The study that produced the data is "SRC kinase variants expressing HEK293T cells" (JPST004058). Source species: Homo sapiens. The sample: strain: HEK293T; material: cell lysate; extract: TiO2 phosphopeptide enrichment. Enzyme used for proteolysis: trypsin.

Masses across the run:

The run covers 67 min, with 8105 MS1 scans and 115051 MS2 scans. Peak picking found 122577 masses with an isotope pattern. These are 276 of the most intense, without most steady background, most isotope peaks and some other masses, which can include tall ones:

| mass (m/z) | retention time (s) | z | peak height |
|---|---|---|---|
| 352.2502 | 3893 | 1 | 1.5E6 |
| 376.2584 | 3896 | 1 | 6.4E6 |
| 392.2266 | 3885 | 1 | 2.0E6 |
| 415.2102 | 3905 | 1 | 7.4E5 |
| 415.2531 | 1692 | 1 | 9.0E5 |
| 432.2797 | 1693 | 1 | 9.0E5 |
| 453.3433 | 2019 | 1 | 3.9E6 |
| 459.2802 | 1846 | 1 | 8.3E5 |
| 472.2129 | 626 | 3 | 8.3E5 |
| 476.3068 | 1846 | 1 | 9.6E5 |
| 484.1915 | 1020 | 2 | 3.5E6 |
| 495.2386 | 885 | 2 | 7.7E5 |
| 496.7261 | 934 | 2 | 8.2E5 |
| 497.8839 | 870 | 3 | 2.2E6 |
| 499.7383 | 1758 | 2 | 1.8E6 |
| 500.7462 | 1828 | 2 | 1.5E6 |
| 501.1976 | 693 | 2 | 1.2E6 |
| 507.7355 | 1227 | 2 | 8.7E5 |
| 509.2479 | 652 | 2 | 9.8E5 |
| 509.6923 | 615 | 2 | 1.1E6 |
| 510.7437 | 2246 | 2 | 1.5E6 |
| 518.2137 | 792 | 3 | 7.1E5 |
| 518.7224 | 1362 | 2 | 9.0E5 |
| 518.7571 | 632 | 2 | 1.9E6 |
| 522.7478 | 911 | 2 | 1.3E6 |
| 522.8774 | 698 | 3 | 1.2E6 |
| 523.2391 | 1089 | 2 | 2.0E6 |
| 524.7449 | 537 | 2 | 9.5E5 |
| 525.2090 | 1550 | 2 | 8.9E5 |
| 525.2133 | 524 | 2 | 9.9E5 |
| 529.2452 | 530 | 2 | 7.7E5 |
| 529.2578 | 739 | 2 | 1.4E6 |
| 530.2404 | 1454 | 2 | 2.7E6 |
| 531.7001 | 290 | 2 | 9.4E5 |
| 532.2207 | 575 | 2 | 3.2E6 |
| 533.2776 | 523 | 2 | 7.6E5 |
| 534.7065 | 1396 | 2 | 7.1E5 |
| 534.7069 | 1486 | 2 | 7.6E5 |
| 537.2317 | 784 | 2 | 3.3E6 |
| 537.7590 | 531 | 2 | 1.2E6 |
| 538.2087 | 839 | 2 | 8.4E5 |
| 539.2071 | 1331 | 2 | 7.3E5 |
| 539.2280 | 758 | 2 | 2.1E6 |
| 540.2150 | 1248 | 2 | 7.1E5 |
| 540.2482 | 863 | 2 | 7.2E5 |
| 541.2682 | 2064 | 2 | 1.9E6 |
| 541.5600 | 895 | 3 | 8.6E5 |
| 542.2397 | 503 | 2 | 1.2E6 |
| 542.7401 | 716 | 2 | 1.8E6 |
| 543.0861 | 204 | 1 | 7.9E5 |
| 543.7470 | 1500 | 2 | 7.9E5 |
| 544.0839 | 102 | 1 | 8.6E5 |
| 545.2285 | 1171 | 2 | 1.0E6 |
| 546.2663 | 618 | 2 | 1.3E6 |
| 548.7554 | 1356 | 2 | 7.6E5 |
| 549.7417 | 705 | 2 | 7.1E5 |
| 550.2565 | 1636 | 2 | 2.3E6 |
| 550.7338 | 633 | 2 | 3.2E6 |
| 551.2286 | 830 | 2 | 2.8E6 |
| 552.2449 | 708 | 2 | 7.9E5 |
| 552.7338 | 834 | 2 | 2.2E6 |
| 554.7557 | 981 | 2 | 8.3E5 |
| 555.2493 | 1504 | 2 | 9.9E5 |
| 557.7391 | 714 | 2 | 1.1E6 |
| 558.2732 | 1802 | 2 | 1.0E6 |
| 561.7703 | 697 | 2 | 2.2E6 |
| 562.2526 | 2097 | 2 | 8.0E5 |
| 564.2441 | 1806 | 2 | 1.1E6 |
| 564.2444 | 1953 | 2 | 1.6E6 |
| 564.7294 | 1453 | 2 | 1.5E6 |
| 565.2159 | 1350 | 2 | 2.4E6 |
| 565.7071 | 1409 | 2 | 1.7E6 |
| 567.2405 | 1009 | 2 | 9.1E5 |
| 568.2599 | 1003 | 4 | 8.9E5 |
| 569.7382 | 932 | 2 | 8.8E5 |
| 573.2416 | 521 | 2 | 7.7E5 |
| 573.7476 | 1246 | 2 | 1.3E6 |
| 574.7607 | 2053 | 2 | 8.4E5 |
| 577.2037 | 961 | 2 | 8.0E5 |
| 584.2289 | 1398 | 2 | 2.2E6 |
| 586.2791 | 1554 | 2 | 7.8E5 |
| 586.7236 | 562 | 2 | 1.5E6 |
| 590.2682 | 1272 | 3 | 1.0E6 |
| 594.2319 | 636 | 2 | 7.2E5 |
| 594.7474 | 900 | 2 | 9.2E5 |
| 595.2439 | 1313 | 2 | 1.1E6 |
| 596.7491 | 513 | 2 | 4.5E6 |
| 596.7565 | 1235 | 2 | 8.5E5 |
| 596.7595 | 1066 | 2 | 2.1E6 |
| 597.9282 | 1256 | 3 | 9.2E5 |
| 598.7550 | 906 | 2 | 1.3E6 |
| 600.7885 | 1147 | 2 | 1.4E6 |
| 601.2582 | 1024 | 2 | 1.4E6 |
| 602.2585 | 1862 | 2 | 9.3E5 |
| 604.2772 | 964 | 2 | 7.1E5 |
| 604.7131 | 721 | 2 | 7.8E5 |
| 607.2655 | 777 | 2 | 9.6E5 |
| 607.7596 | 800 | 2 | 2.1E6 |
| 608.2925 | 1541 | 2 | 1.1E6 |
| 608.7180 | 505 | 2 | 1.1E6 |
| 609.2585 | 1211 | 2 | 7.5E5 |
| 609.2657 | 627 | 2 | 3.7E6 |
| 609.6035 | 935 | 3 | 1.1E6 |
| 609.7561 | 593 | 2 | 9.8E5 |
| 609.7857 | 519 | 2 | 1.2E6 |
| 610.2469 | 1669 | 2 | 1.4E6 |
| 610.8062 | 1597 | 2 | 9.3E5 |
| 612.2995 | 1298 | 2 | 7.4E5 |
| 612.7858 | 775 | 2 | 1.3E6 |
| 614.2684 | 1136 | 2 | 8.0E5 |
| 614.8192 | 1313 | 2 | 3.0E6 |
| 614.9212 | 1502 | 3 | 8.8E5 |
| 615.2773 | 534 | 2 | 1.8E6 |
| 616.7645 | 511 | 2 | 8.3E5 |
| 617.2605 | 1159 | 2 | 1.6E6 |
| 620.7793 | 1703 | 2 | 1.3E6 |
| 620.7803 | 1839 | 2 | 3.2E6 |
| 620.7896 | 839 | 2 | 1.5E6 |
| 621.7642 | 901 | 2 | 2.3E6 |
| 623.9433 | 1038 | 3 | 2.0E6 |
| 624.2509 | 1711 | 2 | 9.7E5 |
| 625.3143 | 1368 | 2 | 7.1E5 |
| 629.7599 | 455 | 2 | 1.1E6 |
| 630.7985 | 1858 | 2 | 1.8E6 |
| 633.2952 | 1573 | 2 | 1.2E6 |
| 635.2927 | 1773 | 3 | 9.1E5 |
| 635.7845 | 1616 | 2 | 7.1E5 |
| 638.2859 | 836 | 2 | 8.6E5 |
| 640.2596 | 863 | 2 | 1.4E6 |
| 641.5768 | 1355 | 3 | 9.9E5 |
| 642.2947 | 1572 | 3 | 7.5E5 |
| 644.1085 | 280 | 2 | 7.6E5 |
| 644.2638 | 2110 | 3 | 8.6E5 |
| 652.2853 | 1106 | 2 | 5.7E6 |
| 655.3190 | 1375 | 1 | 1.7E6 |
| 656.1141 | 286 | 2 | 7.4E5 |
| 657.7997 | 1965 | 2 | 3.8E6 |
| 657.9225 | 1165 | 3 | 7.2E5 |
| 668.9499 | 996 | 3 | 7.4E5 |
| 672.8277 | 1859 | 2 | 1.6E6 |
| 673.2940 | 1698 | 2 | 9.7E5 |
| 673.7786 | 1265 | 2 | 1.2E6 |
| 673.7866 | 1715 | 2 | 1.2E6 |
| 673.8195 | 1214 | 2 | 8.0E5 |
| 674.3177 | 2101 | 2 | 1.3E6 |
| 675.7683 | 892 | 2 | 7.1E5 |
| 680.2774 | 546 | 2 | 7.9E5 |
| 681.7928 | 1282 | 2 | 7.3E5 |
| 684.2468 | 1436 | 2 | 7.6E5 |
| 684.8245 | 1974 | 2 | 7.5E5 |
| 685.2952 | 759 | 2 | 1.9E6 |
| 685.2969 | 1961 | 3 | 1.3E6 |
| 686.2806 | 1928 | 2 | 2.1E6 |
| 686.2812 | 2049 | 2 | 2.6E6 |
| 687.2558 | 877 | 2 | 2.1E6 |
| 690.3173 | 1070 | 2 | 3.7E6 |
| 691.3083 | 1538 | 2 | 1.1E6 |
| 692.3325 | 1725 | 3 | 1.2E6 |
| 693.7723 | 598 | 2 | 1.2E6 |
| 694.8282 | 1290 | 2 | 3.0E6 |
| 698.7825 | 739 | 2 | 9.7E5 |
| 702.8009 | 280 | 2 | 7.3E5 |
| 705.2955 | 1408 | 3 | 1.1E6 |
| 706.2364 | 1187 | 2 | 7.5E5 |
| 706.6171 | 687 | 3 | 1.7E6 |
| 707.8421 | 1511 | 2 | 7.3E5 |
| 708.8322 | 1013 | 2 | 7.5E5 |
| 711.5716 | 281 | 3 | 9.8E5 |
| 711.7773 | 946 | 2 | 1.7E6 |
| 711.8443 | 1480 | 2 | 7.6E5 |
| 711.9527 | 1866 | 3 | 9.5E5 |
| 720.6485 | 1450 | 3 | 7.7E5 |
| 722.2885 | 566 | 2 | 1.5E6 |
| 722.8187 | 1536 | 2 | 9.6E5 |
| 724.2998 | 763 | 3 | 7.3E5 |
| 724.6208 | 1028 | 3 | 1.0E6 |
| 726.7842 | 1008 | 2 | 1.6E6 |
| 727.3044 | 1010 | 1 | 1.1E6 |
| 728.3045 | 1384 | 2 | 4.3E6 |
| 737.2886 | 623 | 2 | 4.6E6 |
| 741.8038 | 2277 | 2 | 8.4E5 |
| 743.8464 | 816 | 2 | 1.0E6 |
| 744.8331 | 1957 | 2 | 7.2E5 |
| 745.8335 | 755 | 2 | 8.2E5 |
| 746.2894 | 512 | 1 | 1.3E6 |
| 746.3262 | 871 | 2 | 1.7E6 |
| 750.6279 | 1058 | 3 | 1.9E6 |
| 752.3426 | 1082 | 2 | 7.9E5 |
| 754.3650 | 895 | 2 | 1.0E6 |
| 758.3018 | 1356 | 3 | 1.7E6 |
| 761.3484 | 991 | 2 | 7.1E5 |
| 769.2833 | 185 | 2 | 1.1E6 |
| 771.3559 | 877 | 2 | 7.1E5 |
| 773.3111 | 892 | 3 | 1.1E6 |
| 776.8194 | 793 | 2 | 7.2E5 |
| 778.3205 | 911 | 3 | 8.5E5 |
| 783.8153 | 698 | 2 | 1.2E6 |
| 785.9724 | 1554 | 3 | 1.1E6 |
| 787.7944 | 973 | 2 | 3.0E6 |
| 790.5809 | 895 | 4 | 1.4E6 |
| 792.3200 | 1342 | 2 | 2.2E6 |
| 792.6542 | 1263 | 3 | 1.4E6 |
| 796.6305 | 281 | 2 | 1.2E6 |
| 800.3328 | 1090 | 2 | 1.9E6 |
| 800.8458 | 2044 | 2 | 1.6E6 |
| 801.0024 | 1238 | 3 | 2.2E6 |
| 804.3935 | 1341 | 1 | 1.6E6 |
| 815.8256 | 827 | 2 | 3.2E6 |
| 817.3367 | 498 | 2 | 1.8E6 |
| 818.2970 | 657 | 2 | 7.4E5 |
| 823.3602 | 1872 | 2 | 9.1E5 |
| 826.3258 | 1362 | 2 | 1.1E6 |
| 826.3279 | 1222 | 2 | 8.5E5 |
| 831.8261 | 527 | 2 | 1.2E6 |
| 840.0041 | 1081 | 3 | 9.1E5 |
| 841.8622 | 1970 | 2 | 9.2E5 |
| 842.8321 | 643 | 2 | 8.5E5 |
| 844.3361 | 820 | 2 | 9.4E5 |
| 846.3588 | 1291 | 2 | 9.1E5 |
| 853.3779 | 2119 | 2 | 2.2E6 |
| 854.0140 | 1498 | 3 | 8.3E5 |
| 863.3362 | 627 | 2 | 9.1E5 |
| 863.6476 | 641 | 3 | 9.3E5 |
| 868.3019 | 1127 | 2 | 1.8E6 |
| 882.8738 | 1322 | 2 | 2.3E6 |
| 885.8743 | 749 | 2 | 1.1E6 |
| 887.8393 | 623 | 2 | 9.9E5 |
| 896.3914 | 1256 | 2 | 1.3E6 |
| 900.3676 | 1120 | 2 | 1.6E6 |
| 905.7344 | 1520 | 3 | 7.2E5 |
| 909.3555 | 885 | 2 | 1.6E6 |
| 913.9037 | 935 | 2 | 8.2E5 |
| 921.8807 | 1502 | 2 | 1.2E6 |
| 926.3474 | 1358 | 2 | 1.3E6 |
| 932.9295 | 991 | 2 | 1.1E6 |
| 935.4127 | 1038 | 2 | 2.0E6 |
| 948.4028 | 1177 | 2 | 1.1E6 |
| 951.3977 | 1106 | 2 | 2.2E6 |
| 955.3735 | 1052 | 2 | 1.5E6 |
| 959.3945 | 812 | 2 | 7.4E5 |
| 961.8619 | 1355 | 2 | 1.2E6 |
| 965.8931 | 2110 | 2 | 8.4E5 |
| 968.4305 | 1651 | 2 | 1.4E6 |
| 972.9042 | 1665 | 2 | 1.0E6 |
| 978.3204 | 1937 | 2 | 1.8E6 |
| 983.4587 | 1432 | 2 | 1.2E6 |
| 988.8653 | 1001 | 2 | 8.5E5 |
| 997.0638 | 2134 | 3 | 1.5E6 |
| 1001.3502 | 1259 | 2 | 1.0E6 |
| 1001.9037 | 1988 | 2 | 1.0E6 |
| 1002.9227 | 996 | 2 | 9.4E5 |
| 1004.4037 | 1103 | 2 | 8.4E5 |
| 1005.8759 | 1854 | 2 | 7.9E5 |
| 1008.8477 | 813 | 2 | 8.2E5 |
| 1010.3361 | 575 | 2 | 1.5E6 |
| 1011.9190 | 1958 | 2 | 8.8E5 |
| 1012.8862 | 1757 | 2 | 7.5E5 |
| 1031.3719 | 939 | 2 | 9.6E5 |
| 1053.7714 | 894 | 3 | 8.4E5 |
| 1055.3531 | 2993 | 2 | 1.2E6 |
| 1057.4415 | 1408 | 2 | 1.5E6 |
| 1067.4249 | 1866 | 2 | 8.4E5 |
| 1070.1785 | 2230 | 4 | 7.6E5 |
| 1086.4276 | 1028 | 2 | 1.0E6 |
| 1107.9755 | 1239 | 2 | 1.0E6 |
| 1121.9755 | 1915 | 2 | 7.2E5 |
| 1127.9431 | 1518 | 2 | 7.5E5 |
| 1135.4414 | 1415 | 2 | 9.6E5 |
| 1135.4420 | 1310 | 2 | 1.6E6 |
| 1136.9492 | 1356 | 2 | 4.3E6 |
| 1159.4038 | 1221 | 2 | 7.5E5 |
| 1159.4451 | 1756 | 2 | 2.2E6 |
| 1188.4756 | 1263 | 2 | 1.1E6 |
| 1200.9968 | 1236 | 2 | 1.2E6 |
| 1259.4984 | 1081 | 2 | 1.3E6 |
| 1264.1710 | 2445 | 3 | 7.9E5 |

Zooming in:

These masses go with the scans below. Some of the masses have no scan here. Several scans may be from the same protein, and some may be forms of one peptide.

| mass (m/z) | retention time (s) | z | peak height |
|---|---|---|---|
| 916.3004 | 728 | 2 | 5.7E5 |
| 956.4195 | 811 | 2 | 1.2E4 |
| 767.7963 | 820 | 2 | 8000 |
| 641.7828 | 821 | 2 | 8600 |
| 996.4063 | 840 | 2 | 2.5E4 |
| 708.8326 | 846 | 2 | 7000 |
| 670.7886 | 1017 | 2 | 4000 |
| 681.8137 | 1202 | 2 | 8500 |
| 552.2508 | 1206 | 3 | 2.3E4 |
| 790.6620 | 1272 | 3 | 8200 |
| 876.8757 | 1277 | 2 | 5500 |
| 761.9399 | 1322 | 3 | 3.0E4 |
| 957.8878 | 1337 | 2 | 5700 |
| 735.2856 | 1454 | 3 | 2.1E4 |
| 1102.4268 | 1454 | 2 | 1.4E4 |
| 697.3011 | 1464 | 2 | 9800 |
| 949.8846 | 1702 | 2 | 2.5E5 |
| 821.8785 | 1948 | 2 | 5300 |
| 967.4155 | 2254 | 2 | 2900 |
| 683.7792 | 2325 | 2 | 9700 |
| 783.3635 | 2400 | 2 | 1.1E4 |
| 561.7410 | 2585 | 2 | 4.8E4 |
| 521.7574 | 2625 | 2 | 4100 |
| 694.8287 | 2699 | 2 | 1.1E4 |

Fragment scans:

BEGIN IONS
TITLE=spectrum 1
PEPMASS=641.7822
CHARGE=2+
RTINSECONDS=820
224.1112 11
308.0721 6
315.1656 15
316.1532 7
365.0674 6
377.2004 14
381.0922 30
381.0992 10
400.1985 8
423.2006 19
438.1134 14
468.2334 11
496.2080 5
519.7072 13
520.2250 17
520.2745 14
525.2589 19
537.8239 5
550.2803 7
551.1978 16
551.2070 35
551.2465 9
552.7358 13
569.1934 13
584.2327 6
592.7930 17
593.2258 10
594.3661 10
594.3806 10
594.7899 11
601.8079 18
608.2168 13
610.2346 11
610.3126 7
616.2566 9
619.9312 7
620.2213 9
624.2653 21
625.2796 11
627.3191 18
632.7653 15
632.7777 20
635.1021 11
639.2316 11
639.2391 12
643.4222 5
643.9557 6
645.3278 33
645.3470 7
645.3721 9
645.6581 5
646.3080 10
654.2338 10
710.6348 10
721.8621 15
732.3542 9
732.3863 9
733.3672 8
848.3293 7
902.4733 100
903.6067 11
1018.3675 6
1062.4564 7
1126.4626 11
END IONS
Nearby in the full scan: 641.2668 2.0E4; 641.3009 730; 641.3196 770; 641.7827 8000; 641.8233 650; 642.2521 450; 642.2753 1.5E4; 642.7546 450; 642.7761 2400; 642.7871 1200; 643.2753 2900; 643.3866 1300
Best candidate: Y(ph)HGLSPSSQAR
How sure: 99%
Source protein: ATP-dependent DNA helicase Q4 (RECQL4, O94761)
Annotation:
mz,ion
645.3278,y6
732.3542,y7
902.4733,y9
520.2745,y10^2+
381.0992,b2
438.1134,b3
551.1978,b4
627.3191,y6-H2O
620.2213,b5-H2O
592.7930,prec-H3PO4^2+
632.7777,prec-H2O^2+

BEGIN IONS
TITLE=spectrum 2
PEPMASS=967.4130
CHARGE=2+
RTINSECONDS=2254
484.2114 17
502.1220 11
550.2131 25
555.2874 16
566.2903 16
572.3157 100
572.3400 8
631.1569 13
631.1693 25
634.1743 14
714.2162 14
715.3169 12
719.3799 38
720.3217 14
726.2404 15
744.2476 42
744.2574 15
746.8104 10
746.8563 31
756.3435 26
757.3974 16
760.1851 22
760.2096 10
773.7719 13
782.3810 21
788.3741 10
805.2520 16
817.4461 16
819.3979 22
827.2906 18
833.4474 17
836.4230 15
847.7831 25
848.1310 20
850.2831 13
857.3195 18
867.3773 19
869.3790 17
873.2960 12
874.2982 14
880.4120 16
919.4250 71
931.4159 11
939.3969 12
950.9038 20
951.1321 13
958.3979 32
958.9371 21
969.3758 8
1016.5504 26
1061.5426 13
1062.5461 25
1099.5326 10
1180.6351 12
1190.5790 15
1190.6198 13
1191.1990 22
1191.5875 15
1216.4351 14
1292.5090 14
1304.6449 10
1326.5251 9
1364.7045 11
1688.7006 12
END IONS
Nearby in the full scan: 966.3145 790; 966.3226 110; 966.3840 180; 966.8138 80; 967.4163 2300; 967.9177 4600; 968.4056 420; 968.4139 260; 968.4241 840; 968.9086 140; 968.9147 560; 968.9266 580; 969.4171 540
Best candidate: Y(ph)EEELEINDFPQTAR
How sure: 99%
Source protein: Probable ATP-dependent RNA helicase DDX46 (DDX46, Q7L014)
Annotation:
mz,ion
572.3157,y5
719.3799,y6
1061.5426,y9
1190.5790,y10
502.1220,b3
631.1693,b4
744.2476,b5
873.2960,b6
1688.7006,b13
555.2874,y5-NH3
931.4159,y8-NH3
726.2404,b5-H2O
958.3979,prec-H2O^2+
874.2982,b6 isotope
1191.5875,y10 isotope

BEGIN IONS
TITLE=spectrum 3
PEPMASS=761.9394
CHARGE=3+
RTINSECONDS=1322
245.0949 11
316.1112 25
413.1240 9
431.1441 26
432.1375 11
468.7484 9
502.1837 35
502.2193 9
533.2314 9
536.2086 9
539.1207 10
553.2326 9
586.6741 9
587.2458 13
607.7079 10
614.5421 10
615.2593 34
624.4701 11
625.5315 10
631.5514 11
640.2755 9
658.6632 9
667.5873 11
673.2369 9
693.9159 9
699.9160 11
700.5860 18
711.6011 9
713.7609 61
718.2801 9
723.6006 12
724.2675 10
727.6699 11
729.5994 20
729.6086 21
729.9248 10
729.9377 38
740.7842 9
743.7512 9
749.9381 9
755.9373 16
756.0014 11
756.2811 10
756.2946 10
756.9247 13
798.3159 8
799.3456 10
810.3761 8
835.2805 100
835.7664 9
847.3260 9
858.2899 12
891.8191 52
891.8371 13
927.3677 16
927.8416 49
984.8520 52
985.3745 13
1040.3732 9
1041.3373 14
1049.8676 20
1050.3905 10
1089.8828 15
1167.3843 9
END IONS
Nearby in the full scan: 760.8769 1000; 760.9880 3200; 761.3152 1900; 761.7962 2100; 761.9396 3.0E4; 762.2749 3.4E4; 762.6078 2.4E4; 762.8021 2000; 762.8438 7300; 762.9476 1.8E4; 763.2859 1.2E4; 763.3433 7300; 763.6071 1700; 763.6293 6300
Best candidate: DAEDAIY(ph)GRN(deam)GY(ph)DYGQC(cam)R
How sure: 50%
Source protein: Serine/arginine-rich splicing factor 9 (SRSF9, Q13242), if the peptide is right
Annotation:
mz,ion
798.3159,y6
1041.3373,y7
713.7609,y11^2+
835.2805,y12^2+
891.8191,y13^2+
984.8520,y15^2+
699.9160,y16^3+
723.6006,y17^3+
316.1112,b3
431.1441,b4
502.1837,b5
615.2593,b6
858.2899,b7
536.2086,b9^2+
743.7512,b12^2+
502.2193,y4-H2O
1040.3732,y16-H2O^2+
413.1240,b4-H2O
755.9373,prec-H2O^3+

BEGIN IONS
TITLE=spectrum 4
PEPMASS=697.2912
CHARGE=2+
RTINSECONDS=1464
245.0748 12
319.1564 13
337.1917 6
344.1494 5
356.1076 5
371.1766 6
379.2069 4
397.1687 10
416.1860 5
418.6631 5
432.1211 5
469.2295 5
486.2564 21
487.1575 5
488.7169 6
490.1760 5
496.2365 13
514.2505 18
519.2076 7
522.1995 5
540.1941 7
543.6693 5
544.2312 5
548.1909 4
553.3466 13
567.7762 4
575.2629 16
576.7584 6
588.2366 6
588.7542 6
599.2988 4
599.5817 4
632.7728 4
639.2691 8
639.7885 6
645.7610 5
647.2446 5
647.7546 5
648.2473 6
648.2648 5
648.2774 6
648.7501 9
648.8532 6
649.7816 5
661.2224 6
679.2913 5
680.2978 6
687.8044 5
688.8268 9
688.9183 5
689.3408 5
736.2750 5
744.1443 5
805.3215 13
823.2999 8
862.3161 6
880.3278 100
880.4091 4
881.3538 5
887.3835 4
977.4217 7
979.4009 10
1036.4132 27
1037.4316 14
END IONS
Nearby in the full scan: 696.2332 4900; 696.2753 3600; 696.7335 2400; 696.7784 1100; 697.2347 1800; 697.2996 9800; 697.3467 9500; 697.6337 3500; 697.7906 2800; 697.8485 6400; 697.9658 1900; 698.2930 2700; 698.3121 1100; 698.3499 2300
Best candidate: EDIGVGSY(ph)SVC(cam)K
How sure: 98%
Source protein: Ribosomal protein S6 kinase alpha-3 (RPS6KA3, P51812) (or a close relative)
Annotation:
mz,ion
736.2750,y5
823.2999,y6
880.3278,y7
979.4009,y8
1036.4132,y9
575.2629,y10^2+
632.7728,y11^2+
245.0748,b2
514.2505,b5
862.3161,y7-H2O
397.1687,b4-H2O
496.2365,b5-H2O
486.2564,a5
487.1575,internal VGSY(ph)

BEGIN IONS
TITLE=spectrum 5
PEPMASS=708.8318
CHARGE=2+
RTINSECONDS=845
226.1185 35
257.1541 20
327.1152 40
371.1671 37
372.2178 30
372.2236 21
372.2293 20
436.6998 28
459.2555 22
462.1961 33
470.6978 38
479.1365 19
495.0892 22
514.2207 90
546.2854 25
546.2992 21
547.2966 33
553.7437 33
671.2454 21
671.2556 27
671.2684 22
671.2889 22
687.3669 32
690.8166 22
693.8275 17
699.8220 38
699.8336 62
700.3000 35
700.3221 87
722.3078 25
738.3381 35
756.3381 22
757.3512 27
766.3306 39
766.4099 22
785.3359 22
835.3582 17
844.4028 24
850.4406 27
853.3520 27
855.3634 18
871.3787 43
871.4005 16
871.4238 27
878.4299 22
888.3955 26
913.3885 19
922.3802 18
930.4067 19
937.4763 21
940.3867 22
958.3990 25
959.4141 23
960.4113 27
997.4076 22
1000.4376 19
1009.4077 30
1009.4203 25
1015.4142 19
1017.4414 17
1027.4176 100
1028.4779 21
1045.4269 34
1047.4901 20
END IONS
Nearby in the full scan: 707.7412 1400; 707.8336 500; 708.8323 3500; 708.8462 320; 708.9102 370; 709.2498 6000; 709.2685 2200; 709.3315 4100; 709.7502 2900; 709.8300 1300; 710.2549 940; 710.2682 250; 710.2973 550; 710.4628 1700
Best candidate: RY(ph)PSSISSSPQK
How sure: 85%
Source protein: Ubiquitin-associated protein 2-like (UBAP2L, Q14157)
Annotation:
mz,ion
372.2236,y3
459.2555,y4
546.2854,y5
671.2556,b5
871.3787,b7
958.3990,b8
1045.4269,b9
766.3306,b6-H2O
853.3520,b7-H2O
940.3867,b8-H2O
470.6978,b8-H2O^2+
1027.4176,b9-H2O
514.2207,b9-H2O^2+
930.4067,a8
1017.4414,a9
699.8220,prec-H2O^2+
700.3221,prec-NH3^2+

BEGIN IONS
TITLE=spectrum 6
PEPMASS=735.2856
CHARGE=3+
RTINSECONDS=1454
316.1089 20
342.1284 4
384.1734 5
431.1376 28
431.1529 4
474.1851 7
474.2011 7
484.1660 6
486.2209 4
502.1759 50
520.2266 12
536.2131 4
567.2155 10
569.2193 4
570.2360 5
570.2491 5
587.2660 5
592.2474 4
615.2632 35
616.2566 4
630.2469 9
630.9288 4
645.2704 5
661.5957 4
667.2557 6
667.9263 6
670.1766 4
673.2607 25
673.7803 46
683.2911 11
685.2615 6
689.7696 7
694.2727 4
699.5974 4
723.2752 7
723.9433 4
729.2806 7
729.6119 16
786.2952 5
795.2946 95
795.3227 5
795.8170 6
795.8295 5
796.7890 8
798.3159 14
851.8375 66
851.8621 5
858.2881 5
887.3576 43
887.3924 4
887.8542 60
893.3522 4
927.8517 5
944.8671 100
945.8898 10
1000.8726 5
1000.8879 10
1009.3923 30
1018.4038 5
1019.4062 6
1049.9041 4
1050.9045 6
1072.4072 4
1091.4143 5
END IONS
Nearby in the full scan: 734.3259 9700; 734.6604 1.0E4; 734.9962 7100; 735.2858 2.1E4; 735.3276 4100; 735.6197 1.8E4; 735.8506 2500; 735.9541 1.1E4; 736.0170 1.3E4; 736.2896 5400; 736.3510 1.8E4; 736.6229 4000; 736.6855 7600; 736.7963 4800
Best candidate: DAEDAIY(ph)GRN(deam)GYDYGQC(cam)R
How sure: 90%
Source protein: Serine/arginine-rich splicing factor 9 (SRSF9, Q13242)
Annotation:
mz,ion
520.2266,y4
683.2911,y5
798.3159,y6
1018.4038,y8
567.2155,y9^2+
645.2704,y10^2+
673.7803,y11^2+
795.2946,y12^2+
851.8375,y13^2+
887.3576,y14^2+
944.8671,y15^2+
630.2469,y15^3+
1009.3923,y16^2+
673.2607,y16^3+
316.1089,b3
431.1376,b4
502.1759,b5
615.2632,b6
858.2881,b7
536.2131,b9^2+
786.2952,y12-H2O^2+
1000.8726,y16-NH3^2+
484.1660,b5-H2O
474.1851,a5
587.2660,a6
729.2806,prec-H2O^3+
729.6119,prec-NH3^3+
887.8542,y14^2+ isotope
1019.4062,y8 isotope

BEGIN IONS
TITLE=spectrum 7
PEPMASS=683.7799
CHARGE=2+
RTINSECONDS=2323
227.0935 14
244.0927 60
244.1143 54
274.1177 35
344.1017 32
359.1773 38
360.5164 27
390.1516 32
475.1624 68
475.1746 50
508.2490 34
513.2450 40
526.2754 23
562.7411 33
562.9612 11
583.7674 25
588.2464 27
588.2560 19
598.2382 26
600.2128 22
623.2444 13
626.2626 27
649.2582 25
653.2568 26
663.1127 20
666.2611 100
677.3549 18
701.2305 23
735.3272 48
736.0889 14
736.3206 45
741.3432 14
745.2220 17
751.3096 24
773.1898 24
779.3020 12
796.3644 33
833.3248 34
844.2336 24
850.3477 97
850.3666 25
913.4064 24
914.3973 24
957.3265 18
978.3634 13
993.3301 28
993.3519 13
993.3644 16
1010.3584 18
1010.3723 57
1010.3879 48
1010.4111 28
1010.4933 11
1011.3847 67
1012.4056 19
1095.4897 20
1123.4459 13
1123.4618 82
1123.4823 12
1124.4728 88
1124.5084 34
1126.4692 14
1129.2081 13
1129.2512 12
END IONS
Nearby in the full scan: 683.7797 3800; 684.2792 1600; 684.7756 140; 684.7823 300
Best candidate: DQIC(cam)DFLY(ph)GR
How sure: 99%
Source protein: ATP-dependent DNA helicase Q4 (RECQL4, O94761)
Annotation:
mz,ion
475.1746,y3
588.2560,y4
735.3272,y5
850.3477,y6
1010.3879,y7
1123.4618,y8
626.2626,y9^2+
244.0927,b2
779.3020,b6
833.3248,y6-NH3
993.3519,y7-NH3
751.3096,a6
1124.4728,y8 isotope

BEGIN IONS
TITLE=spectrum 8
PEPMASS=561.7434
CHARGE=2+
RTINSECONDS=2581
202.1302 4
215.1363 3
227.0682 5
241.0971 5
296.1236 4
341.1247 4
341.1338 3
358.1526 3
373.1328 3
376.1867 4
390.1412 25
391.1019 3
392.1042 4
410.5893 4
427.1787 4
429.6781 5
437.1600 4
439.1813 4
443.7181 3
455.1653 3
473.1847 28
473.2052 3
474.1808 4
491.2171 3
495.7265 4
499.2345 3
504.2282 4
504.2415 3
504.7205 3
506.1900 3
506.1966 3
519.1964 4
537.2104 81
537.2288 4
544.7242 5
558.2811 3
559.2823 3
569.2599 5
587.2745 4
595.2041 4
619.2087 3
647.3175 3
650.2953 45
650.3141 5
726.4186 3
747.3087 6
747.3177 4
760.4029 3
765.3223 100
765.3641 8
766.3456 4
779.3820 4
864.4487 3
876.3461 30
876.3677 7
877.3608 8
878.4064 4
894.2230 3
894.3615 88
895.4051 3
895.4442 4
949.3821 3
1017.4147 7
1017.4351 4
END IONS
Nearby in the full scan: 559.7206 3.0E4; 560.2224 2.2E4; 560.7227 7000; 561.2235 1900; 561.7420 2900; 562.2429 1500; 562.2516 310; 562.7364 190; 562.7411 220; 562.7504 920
Best candidate: DLEDLFY(ph)K
How sure: 99%
Source protein: Serine/arginine-rich splicing factor 9 (SRSF9, Q13242)
Annotation:
mz,ion
390.1412,y2
537.2104,y3
650.2953,y4
765.3223,y5
894.3615,y6
504.2282,y7^2+
473.1847,b4
519.1964,y3-H2O
747.3087,y5-H2O
876.3461,y6-H2O
376.1867,internal DLF
391.1019,internal FY(ph)

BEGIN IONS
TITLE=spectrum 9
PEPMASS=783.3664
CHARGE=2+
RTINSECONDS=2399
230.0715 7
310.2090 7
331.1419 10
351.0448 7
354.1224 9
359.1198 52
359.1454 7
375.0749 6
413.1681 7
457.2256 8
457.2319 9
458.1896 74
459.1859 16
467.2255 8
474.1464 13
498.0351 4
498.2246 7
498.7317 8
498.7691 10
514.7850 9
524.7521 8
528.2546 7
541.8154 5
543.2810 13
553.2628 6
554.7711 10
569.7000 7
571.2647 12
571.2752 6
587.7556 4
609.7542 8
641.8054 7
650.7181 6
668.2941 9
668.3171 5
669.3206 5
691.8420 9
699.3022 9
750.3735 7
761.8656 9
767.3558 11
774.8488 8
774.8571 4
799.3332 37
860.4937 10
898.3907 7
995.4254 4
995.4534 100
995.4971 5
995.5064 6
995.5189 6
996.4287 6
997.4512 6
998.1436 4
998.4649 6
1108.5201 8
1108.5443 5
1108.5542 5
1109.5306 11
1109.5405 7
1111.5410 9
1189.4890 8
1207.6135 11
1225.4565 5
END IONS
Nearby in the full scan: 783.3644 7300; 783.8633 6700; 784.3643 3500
Best candidate: NDEVLPVMY(ph)IHR
How sure: 99%
Source protein: Smad nuclear-interacting protein 1 (SNIP1, Q8TAD8)
Annotation:
mz,ion
668.2941,y4
799.3332,y5
898.3907,y6
995.4534,y7
498.2246,y7^2+
1108.5443,y8
554.7711,y8^2+
1207.6135,y9
359.1198,b3
458.1896,b4
571.2752,b5
668.3171,b6
553.2628,b5-H2O
750.3735,b7-NH3
543.2810,a5
774.8488,prec-NH3^2+
375.0749,internal MY(ph)
457.2319,internal DEVL
474.1464,internal VMY(ph)
1109.5405,y8 isotope

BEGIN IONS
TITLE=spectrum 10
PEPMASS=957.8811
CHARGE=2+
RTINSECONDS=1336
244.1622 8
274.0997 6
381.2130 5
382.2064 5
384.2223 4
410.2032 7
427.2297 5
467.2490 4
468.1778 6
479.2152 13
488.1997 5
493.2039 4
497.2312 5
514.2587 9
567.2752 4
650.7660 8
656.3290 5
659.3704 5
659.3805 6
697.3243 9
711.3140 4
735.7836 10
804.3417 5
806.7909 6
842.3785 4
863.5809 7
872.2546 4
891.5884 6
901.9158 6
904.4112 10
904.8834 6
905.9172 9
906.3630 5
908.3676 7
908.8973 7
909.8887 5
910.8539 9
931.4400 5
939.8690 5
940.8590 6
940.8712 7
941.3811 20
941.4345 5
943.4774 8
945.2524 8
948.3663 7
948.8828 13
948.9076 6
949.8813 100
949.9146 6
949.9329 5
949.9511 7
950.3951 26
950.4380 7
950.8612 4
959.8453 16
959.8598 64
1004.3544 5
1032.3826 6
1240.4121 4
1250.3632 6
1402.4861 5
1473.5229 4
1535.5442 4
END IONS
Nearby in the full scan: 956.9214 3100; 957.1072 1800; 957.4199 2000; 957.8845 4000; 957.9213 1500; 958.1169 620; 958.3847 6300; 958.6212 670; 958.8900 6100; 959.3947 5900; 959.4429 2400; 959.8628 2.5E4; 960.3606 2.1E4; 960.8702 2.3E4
Best candidate: QGQISSNY(ph)DDAM(ox)QFSK
How sure: 50%
Next best: QGQISS(ph)NYDDAM(ox)QFSK, probability 35%
Positional isomers that this scan does not fully resolve.
Source protein: Zinc finger protein 281 (ZNF281, Q9Y2X9)
Annotation (top candidate):
mz,ion
381.2130,y3
842.3785,y7
427.2297,b4
514.2587,b5
410.2032,b4-NH3
497.2312,b5-NH3
697.3243,b7-H2O
908.8973,prec-H3PO4^2+
948.8828,prec-H2O^2+

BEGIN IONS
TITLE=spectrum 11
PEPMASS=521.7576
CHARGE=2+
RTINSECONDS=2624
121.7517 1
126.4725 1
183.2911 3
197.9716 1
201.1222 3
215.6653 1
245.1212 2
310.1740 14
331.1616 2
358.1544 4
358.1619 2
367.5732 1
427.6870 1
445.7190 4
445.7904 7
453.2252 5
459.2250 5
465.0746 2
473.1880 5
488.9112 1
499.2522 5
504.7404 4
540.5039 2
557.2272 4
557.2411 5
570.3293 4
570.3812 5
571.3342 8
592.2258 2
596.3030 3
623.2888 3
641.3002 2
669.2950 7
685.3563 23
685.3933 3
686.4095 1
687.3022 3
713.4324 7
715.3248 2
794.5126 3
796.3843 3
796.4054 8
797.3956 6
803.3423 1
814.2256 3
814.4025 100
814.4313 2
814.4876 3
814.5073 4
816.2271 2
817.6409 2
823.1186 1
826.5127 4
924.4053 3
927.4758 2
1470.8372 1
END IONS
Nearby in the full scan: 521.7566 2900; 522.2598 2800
Relative to scan 8, the neutral mass is about 79.97 Da lighter. The peaks in common include scan 8's b4. Shifted by that mass: that scan's y2 to 310.1740, y4 to 570.3293, y5 to 685.3563, y6 to 814.4025.
Best candidate: DLEDLFYK
How sure: 99%
Source protein: Serine/arginine-rich splicing factor 9 (SRSF9, Q13242)
Annotation:
mz,ion
310.1740,y2
570.3293,y4
685.3563,y5
814.4025,y6
927.4758,y7
358.1619,b3
473.1880,b4
796.3843,y6-H2O
715.3248,b6-H2O
201.1222,a2

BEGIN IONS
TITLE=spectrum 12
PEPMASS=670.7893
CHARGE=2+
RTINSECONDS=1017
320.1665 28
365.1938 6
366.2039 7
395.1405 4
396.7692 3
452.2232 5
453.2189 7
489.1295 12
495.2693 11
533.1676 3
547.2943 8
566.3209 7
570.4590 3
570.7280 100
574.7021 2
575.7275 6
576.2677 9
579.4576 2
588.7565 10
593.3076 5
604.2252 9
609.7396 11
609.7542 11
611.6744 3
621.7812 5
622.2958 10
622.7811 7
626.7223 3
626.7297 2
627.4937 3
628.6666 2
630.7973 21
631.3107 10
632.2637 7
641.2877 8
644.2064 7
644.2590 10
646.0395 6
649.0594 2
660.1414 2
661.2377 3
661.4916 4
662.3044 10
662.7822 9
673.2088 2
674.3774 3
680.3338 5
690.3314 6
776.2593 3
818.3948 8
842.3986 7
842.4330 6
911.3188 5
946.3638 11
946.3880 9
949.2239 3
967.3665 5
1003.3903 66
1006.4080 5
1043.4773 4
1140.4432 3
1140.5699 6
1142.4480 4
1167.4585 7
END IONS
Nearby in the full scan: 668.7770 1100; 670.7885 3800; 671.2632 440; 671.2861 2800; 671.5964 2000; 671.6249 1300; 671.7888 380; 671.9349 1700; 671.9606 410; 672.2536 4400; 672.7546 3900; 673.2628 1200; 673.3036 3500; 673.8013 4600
Best candidate: SLHGGIDQY(ph)DR
How sure: 99%
Source protein: Probable ATP-dependent RNA helicase DDX46 (DDX46, Q7L014)
Annotation:
mz,ion
533.1676,y3
661.2377,y4
776.2593,y5
946.3638,y7
1003.3903,y8
1140.4432,y9
570.7280,y9^2+
452.2232,b5
680.3338,b7
644.2064,y4-NH3
320.1665,b3-H2O
547.2943,b6-H2O
365.1938,internal LHGG

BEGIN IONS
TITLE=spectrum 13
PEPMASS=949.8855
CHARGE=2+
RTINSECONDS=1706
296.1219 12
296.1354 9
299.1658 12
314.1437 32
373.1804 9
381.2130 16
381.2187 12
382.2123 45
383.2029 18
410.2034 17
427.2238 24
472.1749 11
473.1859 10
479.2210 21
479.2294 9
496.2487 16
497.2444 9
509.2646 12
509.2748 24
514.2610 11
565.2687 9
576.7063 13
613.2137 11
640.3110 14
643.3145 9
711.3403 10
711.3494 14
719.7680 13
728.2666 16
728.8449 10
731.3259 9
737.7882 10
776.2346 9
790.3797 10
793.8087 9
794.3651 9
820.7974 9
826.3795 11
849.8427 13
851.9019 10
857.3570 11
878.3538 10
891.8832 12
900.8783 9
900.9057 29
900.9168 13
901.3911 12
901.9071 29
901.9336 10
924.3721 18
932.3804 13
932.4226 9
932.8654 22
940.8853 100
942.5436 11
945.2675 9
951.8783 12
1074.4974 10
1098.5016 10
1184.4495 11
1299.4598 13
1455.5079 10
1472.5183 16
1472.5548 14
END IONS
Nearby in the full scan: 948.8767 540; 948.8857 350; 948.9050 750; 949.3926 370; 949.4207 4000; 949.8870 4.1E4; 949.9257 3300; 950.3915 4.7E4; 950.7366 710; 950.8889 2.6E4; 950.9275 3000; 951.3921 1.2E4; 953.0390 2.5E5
Best candidate: QGQISSNY(ph)DDAMQFSK
How sure: 90%
Next best: QGQISS(ph)NYDDAMQFSK, probability 10%
Positional isomers that this scan does not fully resolve.
Source protein: Zinc finger protein 281 (ZNF281, Q9Y2X9)
Annotation (top candidate):
mz,ion
381.2130,y3
509.2748,y4
640.3110,y5
711.3494,y6
826.3795,y7
1184.4495,y9
1472.5548,y12
857.3570,y14^2+
314.1437,b3
427.2238,b4
514.2610,b5
924.3721,y8-NH3
1455.5079,y12-NH3
728.2666,y12-NH3^2+
296.1354,b3-H2O
410.2034,b4-NH3
496.2487,b5-H2O
497.2444,b5-NH3
900.9057,prec-H3PO4^2+
940.8853,prec-H2O^2+

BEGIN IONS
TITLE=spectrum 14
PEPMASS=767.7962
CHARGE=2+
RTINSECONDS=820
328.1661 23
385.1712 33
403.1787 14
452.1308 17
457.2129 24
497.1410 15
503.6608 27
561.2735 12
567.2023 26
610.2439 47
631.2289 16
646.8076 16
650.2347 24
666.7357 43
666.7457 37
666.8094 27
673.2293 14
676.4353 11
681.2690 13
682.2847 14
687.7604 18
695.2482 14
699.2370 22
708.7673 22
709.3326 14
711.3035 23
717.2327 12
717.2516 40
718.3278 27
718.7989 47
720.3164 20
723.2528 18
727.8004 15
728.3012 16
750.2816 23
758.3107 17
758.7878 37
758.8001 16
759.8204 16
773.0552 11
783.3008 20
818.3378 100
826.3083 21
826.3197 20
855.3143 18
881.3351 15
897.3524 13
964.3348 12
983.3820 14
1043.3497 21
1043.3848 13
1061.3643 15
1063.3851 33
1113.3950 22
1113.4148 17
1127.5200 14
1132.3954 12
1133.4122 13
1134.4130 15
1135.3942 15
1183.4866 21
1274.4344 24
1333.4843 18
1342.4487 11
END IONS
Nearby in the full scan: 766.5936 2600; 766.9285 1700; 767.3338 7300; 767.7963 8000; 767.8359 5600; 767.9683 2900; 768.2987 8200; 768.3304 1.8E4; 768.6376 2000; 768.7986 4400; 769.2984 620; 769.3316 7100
Best candidate: TTAEAY(ph)HAGMC(cam)SR
How sure: 99%
Source protein: ATP-dependent DNA helicase Q4 (RECQL4, O94761)
Annotation:
mz,ion
610.2439,y5
681.2690,y6
818.3378,y7
1061.3643,y8
1132.3954,y9
631.2289,y10^2+
666.7457,y11^2+
403.1787,b4
717.2516,b6
1113.4148,b10
1043.3497,y8-H2O
708.7673,y12-NH3^2+
385.1712,b4-H2O
699.2370,b6-H2O
1342.4487,b12-H2O
718.7989,prec-H3PO4^2+
758.7878,prec-H2O^2+
452.1308,internal AY(ph)H

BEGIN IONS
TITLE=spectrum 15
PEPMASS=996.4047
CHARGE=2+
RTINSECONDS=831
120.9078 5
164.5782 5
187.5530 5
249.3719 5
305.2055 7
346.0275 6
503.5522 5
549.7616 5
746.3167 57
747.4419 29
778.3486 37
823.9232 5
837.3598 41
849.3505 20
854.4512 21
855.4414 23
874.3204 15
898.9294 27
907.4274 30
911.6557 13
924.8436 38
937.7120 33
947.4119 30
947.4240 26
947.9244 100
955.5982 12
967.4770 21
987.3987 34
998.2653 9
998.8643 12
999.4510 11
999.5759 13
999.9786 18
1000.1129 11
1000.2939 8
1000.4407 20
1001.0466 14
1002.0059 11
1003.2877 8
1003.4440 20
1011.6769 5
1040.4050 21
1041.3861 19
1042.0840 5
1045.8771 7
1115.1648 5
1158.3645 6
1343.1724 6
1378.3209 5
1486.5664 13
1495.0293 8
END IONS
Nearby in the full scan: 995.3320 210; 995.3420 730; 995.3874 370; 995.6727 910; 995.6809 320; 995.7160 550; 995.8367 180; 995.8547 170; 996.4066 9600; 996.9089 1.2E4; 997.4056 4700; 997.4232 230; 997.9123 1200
Best candidate: RPDHSGGS(ph)PS(ph)PPTSEPAR
How sure: 35%
Next best: RPDHS(ph)GGSPS(ph)PPTSEPAR, probability 20%
Positional isomers that this scan does not fully resolve.
Source protein: Smad nuclear-interacting protein 1 (SNIP1, Q8TAD8), if the peptide is right
Annotation (top candidate):
mz,ion
854.4512,y8
1486.5664,y14
874.3204,b8
1003.4440,y9-H2O
1040.4050,b10-H3PO4
947.4119,prec-H3PO4^2+
987.3987,prec-H2O^2+

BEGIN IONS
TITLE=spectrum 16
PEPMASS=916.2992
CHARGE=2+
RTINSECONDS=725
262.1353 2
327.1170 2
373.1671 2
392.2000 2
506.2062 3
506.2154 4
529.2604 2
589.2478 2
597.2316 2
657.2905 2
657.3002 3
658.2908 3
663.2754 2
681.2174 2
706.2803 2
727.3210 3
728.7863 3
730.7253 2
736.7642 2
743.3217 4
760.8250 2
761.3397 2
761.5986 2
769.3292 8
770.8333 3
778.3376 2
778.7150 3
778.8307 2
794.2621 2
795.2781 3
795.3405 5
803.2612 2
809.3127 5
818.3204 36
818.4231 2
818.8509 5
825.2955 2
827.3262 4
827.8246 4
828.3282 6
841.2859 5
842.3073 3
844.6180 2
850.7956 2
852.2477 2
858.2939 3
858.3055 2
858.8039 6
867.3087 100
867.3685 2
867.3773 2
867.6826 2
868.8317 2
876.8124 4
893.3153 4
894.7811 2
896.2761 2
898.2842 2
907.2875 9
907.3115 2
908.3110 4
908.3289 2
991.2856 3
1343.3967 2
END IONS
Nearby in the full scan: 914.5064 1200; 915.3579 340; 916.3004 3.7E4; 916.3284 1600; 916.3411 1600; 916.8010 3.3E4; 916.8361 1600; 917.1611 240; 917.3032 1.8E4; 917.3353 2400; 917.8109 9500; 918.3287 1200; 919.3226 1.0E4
Best candidate: no peptide assigned

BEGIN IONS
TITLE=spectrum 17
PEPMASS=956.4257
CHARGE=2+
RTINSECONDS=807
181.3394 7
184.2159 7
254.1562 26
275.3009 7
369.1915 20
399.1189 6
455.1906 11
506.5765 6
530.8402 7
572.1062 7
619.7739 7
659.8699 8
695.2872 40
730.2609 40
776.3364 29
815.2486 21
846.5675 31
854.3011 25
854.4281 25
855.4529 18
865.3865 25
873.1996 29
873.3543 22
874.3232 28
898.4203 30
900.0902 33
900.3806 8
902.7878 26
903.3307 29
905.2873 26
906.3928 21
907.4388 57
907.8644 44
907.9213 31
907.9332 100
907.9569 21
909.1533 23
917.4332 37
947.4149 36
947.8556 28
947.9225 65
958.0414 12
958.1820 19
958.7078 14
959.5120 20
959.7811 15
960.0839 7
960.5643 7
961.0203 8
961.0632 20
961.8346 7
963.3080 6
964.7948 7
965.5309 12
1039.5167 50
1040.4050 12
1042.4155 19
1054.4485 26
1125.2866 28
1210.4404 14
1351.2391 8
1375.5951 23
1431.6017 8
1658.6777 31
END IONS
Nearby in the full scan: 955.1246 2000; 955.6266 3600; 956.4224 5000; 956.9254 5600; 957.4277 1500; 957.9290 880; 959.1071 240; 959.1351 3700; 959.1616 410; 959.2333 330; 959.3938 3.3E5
Best candidate: RPDHS(ph)GGSPSPPTSEPAR
How sure: 50%
Next best: RPDHSGGS(ph)PSPPTSEPAR, probability 35%; RPDHSGGSPS(ph)PPTSEPAR, probability 5%
Positional isomers that this scan does not fully resolve.
Source protein: Smad nuclear-interacting protein 1 (SNIP1, Q8TAD8)
Annotation (top candidate):
mz,ion
854.4281,y8
1658.6777,y16
254.1562,b2
369.1915,b3
730.2609,b6
874.3232,b8
695.2872,y14-NH3^2+
776.3364,b8-H3PO4
1040.4050,b10-H2O
907.4388,prec-H3PO4^2+
947.4149,prec-H2O^2+
947.9225,prec-NH3^2+
907.9332,prec-H3PO4^2+ isotope

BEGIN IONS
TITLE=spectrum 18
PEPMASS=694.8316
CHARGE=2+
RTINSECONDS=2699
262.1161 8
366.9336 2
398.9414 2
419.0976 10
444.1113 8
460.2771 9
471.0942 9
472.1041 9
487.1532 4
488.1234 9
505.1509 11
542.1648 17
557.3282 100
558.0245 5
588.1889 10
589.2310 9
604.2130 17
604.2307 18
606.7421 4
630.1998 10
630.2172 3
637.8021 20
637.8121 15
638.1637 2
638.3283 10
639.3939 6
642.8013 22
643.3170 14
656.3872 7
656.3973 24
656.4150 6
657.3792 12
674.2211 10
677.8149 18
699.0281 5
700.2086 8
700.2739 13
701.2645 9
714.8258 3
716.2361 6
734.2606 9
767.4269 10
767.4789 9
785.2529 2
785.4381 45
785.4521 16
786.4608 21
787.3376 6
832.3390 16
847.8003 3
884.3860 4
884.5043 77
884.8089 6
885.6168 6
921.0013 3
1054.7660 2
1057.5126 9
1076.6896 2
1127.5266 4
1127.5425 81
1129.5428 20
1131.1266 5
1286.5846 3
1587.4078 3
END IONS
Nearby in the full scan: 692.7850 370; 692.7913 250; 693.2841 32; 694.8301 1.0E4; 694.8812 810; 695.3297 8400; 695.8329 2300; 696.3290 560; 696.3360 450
Best candidate: NFY(ph)VEVPELAK
How sure: 99%
Source protein: Probable ATP-dependent RNA helicase DDX46 (DDX46, Q7L014)
Annotation:
mz,ion
460.2771,y4
557.3282,y5
656.3973,y6
785.4381,y7
884.5043,y8
1127.5425,y9
637.8021,y10^2+
262.1161,b2
505.1509,b3
604.2130,b4
832.3390,b6
767.4269,y7-H2O
488.1234,b3-NH3
716.2361,b5-NH3

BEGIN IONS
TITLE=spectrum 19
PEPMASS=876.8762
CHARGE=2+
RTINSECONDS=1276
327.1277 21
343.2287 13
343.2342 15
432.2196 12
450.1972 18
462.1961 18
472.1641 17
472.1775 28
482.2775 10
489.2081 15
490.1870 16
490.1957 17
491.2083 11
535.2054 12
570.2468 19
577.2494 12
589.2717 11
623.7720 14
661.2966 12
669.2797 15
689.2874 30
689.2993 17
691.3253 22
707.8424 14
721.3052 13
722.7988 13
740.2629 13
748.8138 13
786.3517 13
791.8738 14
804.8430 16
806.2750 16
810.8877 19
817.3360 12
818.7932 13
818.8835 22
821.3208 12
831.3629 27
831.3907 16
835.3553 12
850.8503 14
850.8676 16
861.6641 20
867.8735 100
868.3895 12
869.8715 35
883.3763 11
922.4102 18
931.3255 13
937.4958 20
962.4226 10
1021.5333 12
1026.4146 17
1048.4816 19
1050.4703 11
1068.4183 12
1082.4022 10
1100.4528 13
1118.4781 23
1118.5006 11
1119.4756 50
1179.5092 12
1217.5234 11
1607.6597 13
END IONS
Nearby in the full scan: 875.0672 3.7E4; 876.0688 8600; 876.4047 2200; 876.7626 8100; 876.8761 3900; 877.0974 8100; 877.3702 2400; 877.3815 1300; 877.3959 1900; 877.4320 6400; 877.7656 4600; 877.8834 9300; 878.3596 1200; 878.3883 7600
Best candidate: QQSYQASEYASS(ph)PVK
How sure: 70%
Next best: QQSYQASEYAS(ph)SPVK, probability 15%; QQSYQASEY(ph)ASSPVK, probability 5%
Positional isomers that this scan does not fully resolve.
Source protein: Intermembrane lipid transfer protein VPS13B (VPS13B, Q7Z7G8)
Annotation (top candidate):
mz,ion
343.2342,y3
831.3629,y7
1118.4781,y10
623.7720,y11^2+
748.8138,y13^2+
1607.6597,y14-NH3
327.1277,b3-NH3
489.2081,b4-H2O
490.1957,b4-NH3
689.2874,b6-NH3
1068.4183,b9-NH3
867.8735,prec-H2O^2+
450.1972,internal SYQA

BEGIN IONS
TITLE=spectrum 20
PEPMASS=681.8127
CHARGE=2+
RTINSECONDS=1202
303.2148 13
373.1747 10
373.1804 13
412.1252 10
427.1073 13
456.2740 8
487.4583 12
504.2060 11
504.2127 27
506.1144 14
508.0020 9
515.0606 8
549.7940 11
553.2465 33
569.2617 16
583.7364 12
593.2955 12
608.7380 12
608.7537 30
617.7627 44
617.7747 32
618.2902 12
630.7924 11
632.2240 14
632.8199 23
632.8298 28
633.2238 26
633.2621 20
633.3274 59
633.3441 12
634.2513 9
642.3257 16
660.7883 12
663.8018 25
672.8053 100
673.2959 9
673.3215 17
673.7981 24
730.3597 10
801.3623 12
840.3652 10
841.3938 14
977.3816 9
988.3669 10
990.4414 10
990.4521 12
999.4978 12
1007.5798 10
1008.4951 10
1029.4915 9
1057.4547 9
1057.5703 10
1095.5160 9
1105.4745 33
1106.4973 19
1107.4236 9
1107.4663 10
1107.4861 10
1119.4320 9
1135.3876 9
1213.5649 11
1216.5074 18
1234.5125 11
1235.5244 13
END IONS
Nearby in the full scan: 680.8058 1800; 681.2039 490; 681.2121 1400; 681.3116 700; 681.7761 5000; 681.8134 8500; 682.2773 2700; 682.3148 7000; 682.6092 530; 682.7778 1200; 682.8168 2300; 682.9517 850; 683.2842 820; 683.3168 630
Best candidate: KEDMEY(ph)ALRK
How sure: 99%
Source protein: Serine/arginine-rich splicing factor 9 (SRSF9, Q13242)
Annotation:
mz,ion
303.2148,y2
730.3597,y5
990.4521,y7
1105.4745,y8
553.2465,y8^2+
1234.5125,y9
617.7627,y9^2+
373.1747,b3
504.2127,b4
633.2621,b5
1216.5074,b9
608.7537,b9^2+
841.3938,y6-H2O
632.8199,prec-H3PO4^2+
672.8053,prec-H2O^2+
673.2959,prec-NH3^2+
1235.5244,y9 isotope

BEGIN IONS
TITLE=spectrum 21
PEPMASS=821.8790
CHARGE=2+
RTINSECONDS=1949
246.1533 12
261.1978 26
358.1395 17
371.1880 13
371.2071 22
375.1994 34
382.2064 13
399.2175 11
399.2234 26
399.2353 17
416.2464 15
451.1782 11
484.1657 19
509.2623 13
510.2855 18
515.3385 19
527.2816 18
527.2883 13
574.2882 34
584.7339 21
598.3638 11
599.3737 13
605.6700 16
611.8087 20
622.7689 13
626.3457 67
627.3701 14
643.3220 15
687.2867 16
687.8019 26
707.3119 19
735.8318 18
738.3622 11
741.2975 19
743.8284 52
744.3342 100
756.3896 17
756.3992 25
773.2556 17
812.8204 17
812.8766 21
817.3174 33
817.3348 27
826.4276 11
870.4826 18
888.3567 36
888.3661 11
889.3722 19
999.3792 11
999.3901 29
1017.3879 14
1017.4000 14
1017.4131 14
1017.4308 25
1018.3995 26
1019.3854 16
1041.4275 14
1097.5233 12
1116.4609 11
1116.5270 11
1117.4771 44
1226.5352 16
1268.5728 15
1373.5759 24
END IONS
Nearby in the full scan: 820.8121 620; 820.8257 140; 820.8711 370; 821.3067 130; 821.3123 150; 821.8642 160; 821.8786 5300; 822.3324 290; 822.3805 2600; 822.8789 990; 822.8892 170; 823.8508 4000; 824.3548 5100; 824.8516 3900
Best candidate: GVLEQVEAY(ph)QAEAR
How sure: 99%
Source protein: Lysine-specific demethylase 5C (KDM5C, P41229)
Annotation:
mz,ion
246.1533,y2
375.1994,y3
574.2882,y5
817.3174,y6
888.3567,y7
1017.4000,y8
1116.4609,y9
622.7689,y10^2+
1373.5759,y11
687.2867,y11^2+
743.8284,y12^2+
399.2234,b4
527.2816,b5
626.3457,b6
826.4276,b8
1268.5728,b11
999.3901,y8-H2O
1226.5352,y10-H2O
509.2623,b5-H2O
738.3622,b7-NH3
812.8766,prec-H2O^2+
371.1880,internal LEQ

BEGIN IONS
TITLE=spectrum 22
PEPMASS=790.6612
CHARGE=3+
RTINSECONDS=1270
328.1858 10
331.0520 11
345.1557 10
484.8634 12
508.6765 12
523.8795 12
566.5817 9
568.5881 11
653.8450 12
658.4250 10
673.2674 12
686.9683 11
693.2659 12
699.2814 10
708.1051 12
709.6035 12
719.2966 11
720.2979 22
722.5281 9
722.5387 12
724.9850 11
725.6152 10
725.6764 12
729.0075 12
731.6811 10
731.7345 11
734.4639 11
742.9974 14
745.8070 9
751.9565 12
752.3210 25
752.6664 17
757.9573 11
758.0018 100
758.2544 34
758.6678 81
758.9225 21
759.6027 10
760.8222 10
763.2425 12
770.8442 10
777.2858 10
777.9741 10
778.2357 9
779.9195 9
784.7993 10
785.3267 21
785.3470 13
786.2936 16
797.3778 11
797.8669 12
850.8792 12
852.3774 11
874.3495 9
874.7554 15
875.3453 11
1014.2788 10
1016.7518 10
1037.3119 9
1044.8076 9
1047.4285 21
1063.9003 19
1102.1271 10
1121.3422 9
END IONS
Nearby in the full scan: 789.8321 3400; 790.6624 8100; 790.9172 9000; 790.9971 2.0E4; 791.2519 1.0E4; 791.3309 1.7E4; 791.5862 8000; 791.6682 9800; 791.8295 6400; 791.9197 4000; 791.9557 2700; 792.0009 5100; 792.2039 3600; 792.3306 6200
Best candidate: DVLLS(ph)S(ph)SSRTDDHHGTEEPK
How sure: 15%
Next best: DVLLS(ph)SSS(ph)RTDDHHGTEEPK, probability 10%; DVLLS(ph)SS(ph)SRTDDHHGTEEPK, probability 5%; DVLLSS(ph)S(ph)SRTDDHHGTEEPK, probability 5%
Positional isomers that this scan does not fully resolve.
Source protein: Zinc finger protein 281 (ZNF281, Q9Y2X9), if the peptide is right
Annotation (top candidate):
mz,ion
797.3778,y7
719.2966,y18^3+
752.3210,y19^3+
328.1858,b3
1063.9003,b18^2+
875.3453,b15-H2O^2+
758.0018,prec-H3PO4^3+

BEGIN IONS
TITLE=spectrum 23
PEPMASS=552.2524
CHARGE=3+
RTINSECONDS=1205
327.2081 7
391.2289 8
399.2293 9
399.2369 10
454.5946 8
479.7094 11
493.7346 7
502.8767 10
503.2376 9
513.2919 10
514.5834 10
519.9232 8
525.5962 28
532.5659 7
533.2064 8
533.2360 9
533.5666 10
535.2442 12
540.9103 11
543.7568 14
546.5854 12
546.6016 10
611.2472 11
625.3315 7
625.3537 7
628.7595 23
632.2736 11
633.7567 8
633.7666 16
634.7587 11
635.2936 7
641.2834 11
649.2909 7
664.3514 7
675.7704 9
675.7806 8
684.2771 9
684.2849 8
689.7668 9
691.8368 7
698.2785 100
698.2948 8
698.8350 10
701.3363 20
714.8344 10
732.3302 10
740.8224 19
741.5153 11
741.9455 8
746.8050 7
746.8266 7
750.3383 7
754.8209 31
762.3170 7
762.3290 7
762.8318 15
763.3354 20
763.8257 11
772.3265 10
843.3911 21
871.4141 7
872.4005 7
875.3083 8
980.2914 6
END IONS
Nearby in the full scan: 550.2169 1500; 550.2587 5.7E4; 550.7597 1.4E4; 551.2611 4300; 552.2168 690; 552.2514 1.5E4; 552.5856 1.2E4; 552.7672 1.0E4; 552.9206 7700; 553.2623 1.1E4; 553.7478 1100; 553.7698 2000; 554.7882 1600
Best candidate: RIEPQRY(ph)Y(ph)ELK
How sure: 99%
Source protein: Smad nuclear-interacting protein 1 (SNIP1, Q8TAD8)
Annotation:
mz,ion
632.2736,y4
628.7595,y8^2+
399.2369,b3
633.7567,b8^2+
698.2785,b9^2+
754.8209,b10^2+
684.2771,y9-H2O^2+
740.8224,y10-H2O^2+
503.2376,b7-H2O^2+
689.7668,b9-NH3^2+

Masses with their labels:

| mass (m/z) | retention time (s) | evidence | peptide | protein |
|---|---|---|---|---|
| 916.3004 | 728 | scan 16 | unassigned | - |
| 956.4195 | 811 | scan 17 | RPDHS(ph)GGSPSPPTSEPAR (site uncertain) | SNIP1 |
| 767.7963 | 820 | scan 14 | TTAEAY(ph)HAGMC(cam)SR | RECQL4 |
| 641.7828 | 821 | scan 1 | Y(ph)HGLSPSSQAR | RECQL4 |
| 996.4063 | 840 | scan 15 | RPDHSGGS(ph)PS(ph)PPTSEPAR (only a guess) | SNIP1, if the peptide is right |
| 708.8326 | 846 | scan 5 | RY(ph)PSSISSSPQK | UBAP2L |
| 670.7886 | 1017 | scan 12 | SLHGGIDQY(ph)DR | DDX46 |
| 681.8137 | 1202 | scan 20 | KEDMEY(ph)ALRK | SRSF9 |
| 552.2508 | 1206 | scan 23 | RIEPQRY(ph)Y(ph)ELK | SNIP1 |
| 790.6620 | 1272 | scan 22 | DVLLS(ph)S(ph)SSRTDDHHGTEEPK (only a guess) | ZNF281, if the peptide is right |
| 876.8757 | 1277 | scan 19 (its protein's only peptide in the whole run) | QQSYQASEYASS(ph)PVK (site uncertain) | VPS13B (rests on one peptide) |
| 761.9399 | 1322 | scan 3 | DAEDAIY(ph)GRN(deam)GY(ph)DYGQC(cam)R (uncertain) | SRSF9, if the peptide is right |
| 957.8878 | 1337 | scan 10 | QGQISSNY(ph)DDAM(ox)QFSK (site uncertain) | ZNF281 |
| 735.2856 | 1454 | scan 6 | DAEDAIY(ph)GRN(deam)GYDYGQC(cam)R | SRSF9 |
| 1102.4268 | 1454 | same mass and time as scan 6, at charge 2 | DAEDAIY(ph)GRN(deam)GYDYGQC(cam)R | SRSF9 |
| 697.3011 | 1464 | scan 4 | EDIGVGSY(ph)SVC(cam)K | RPS6KA3 (or a close relative) |
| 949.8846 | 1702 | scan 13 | QGQISSNY(ph)DDAMQFSK (site uncertain) | ZNF281 |
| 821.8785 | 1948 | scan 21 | GVLEQVEAY(ph)QAEAR | KDM5C |
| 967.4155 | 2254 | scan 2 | Y(ph)EEELEINDFPQTAR | DDX46 |
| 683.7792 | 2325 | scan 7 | DQIC(cam)DFLY(ph)GR | RECQL4 |
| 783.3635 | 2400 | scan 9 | NDEVLPVMY(ph)IHR | SNIP1 |
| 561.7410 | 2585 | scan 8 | DLEDLFY(ph)K | SRSF9 |
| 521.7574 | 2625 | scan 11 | DLEDLFYK | SRSF9 |
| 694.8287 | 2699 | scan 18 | NFY(ph)VEVPELAK | DDX46 |

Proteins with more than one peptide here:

- Scans 1, 7 and 14: 3 peptides of ATP-dependent DNA helicase Q4 (RECQL4, O94761). These scans cover residues 319-329, 739-751 and 1049-1058 of its 1208 residues.
- Scans 2, 12 and 18: 3 peptides of Probable ATP-dependent RNA helicase DDX46 (DDX46, Q7L014). These scans cover residues 334-344, 648-658 and 932-946 of its 1031 residues.
- Scans 6, 8, 11 and 20: 3 peptides of Serine/arginine-rich splicing factor 9 (SRSF9, Q13242). These scans cover residues 29-36, 64-81 and 155-164 of its 221 residues. Scan 3 may belong here too.
- Scans 9, 17 and 23: 3 peptides of Smad nuclear-interacting protein 1 (SNIP1, Q8TAD8). These scans cover residues 45-62, 266-277 and 343-353 of its 396 residues. Scan 15 may belong here too.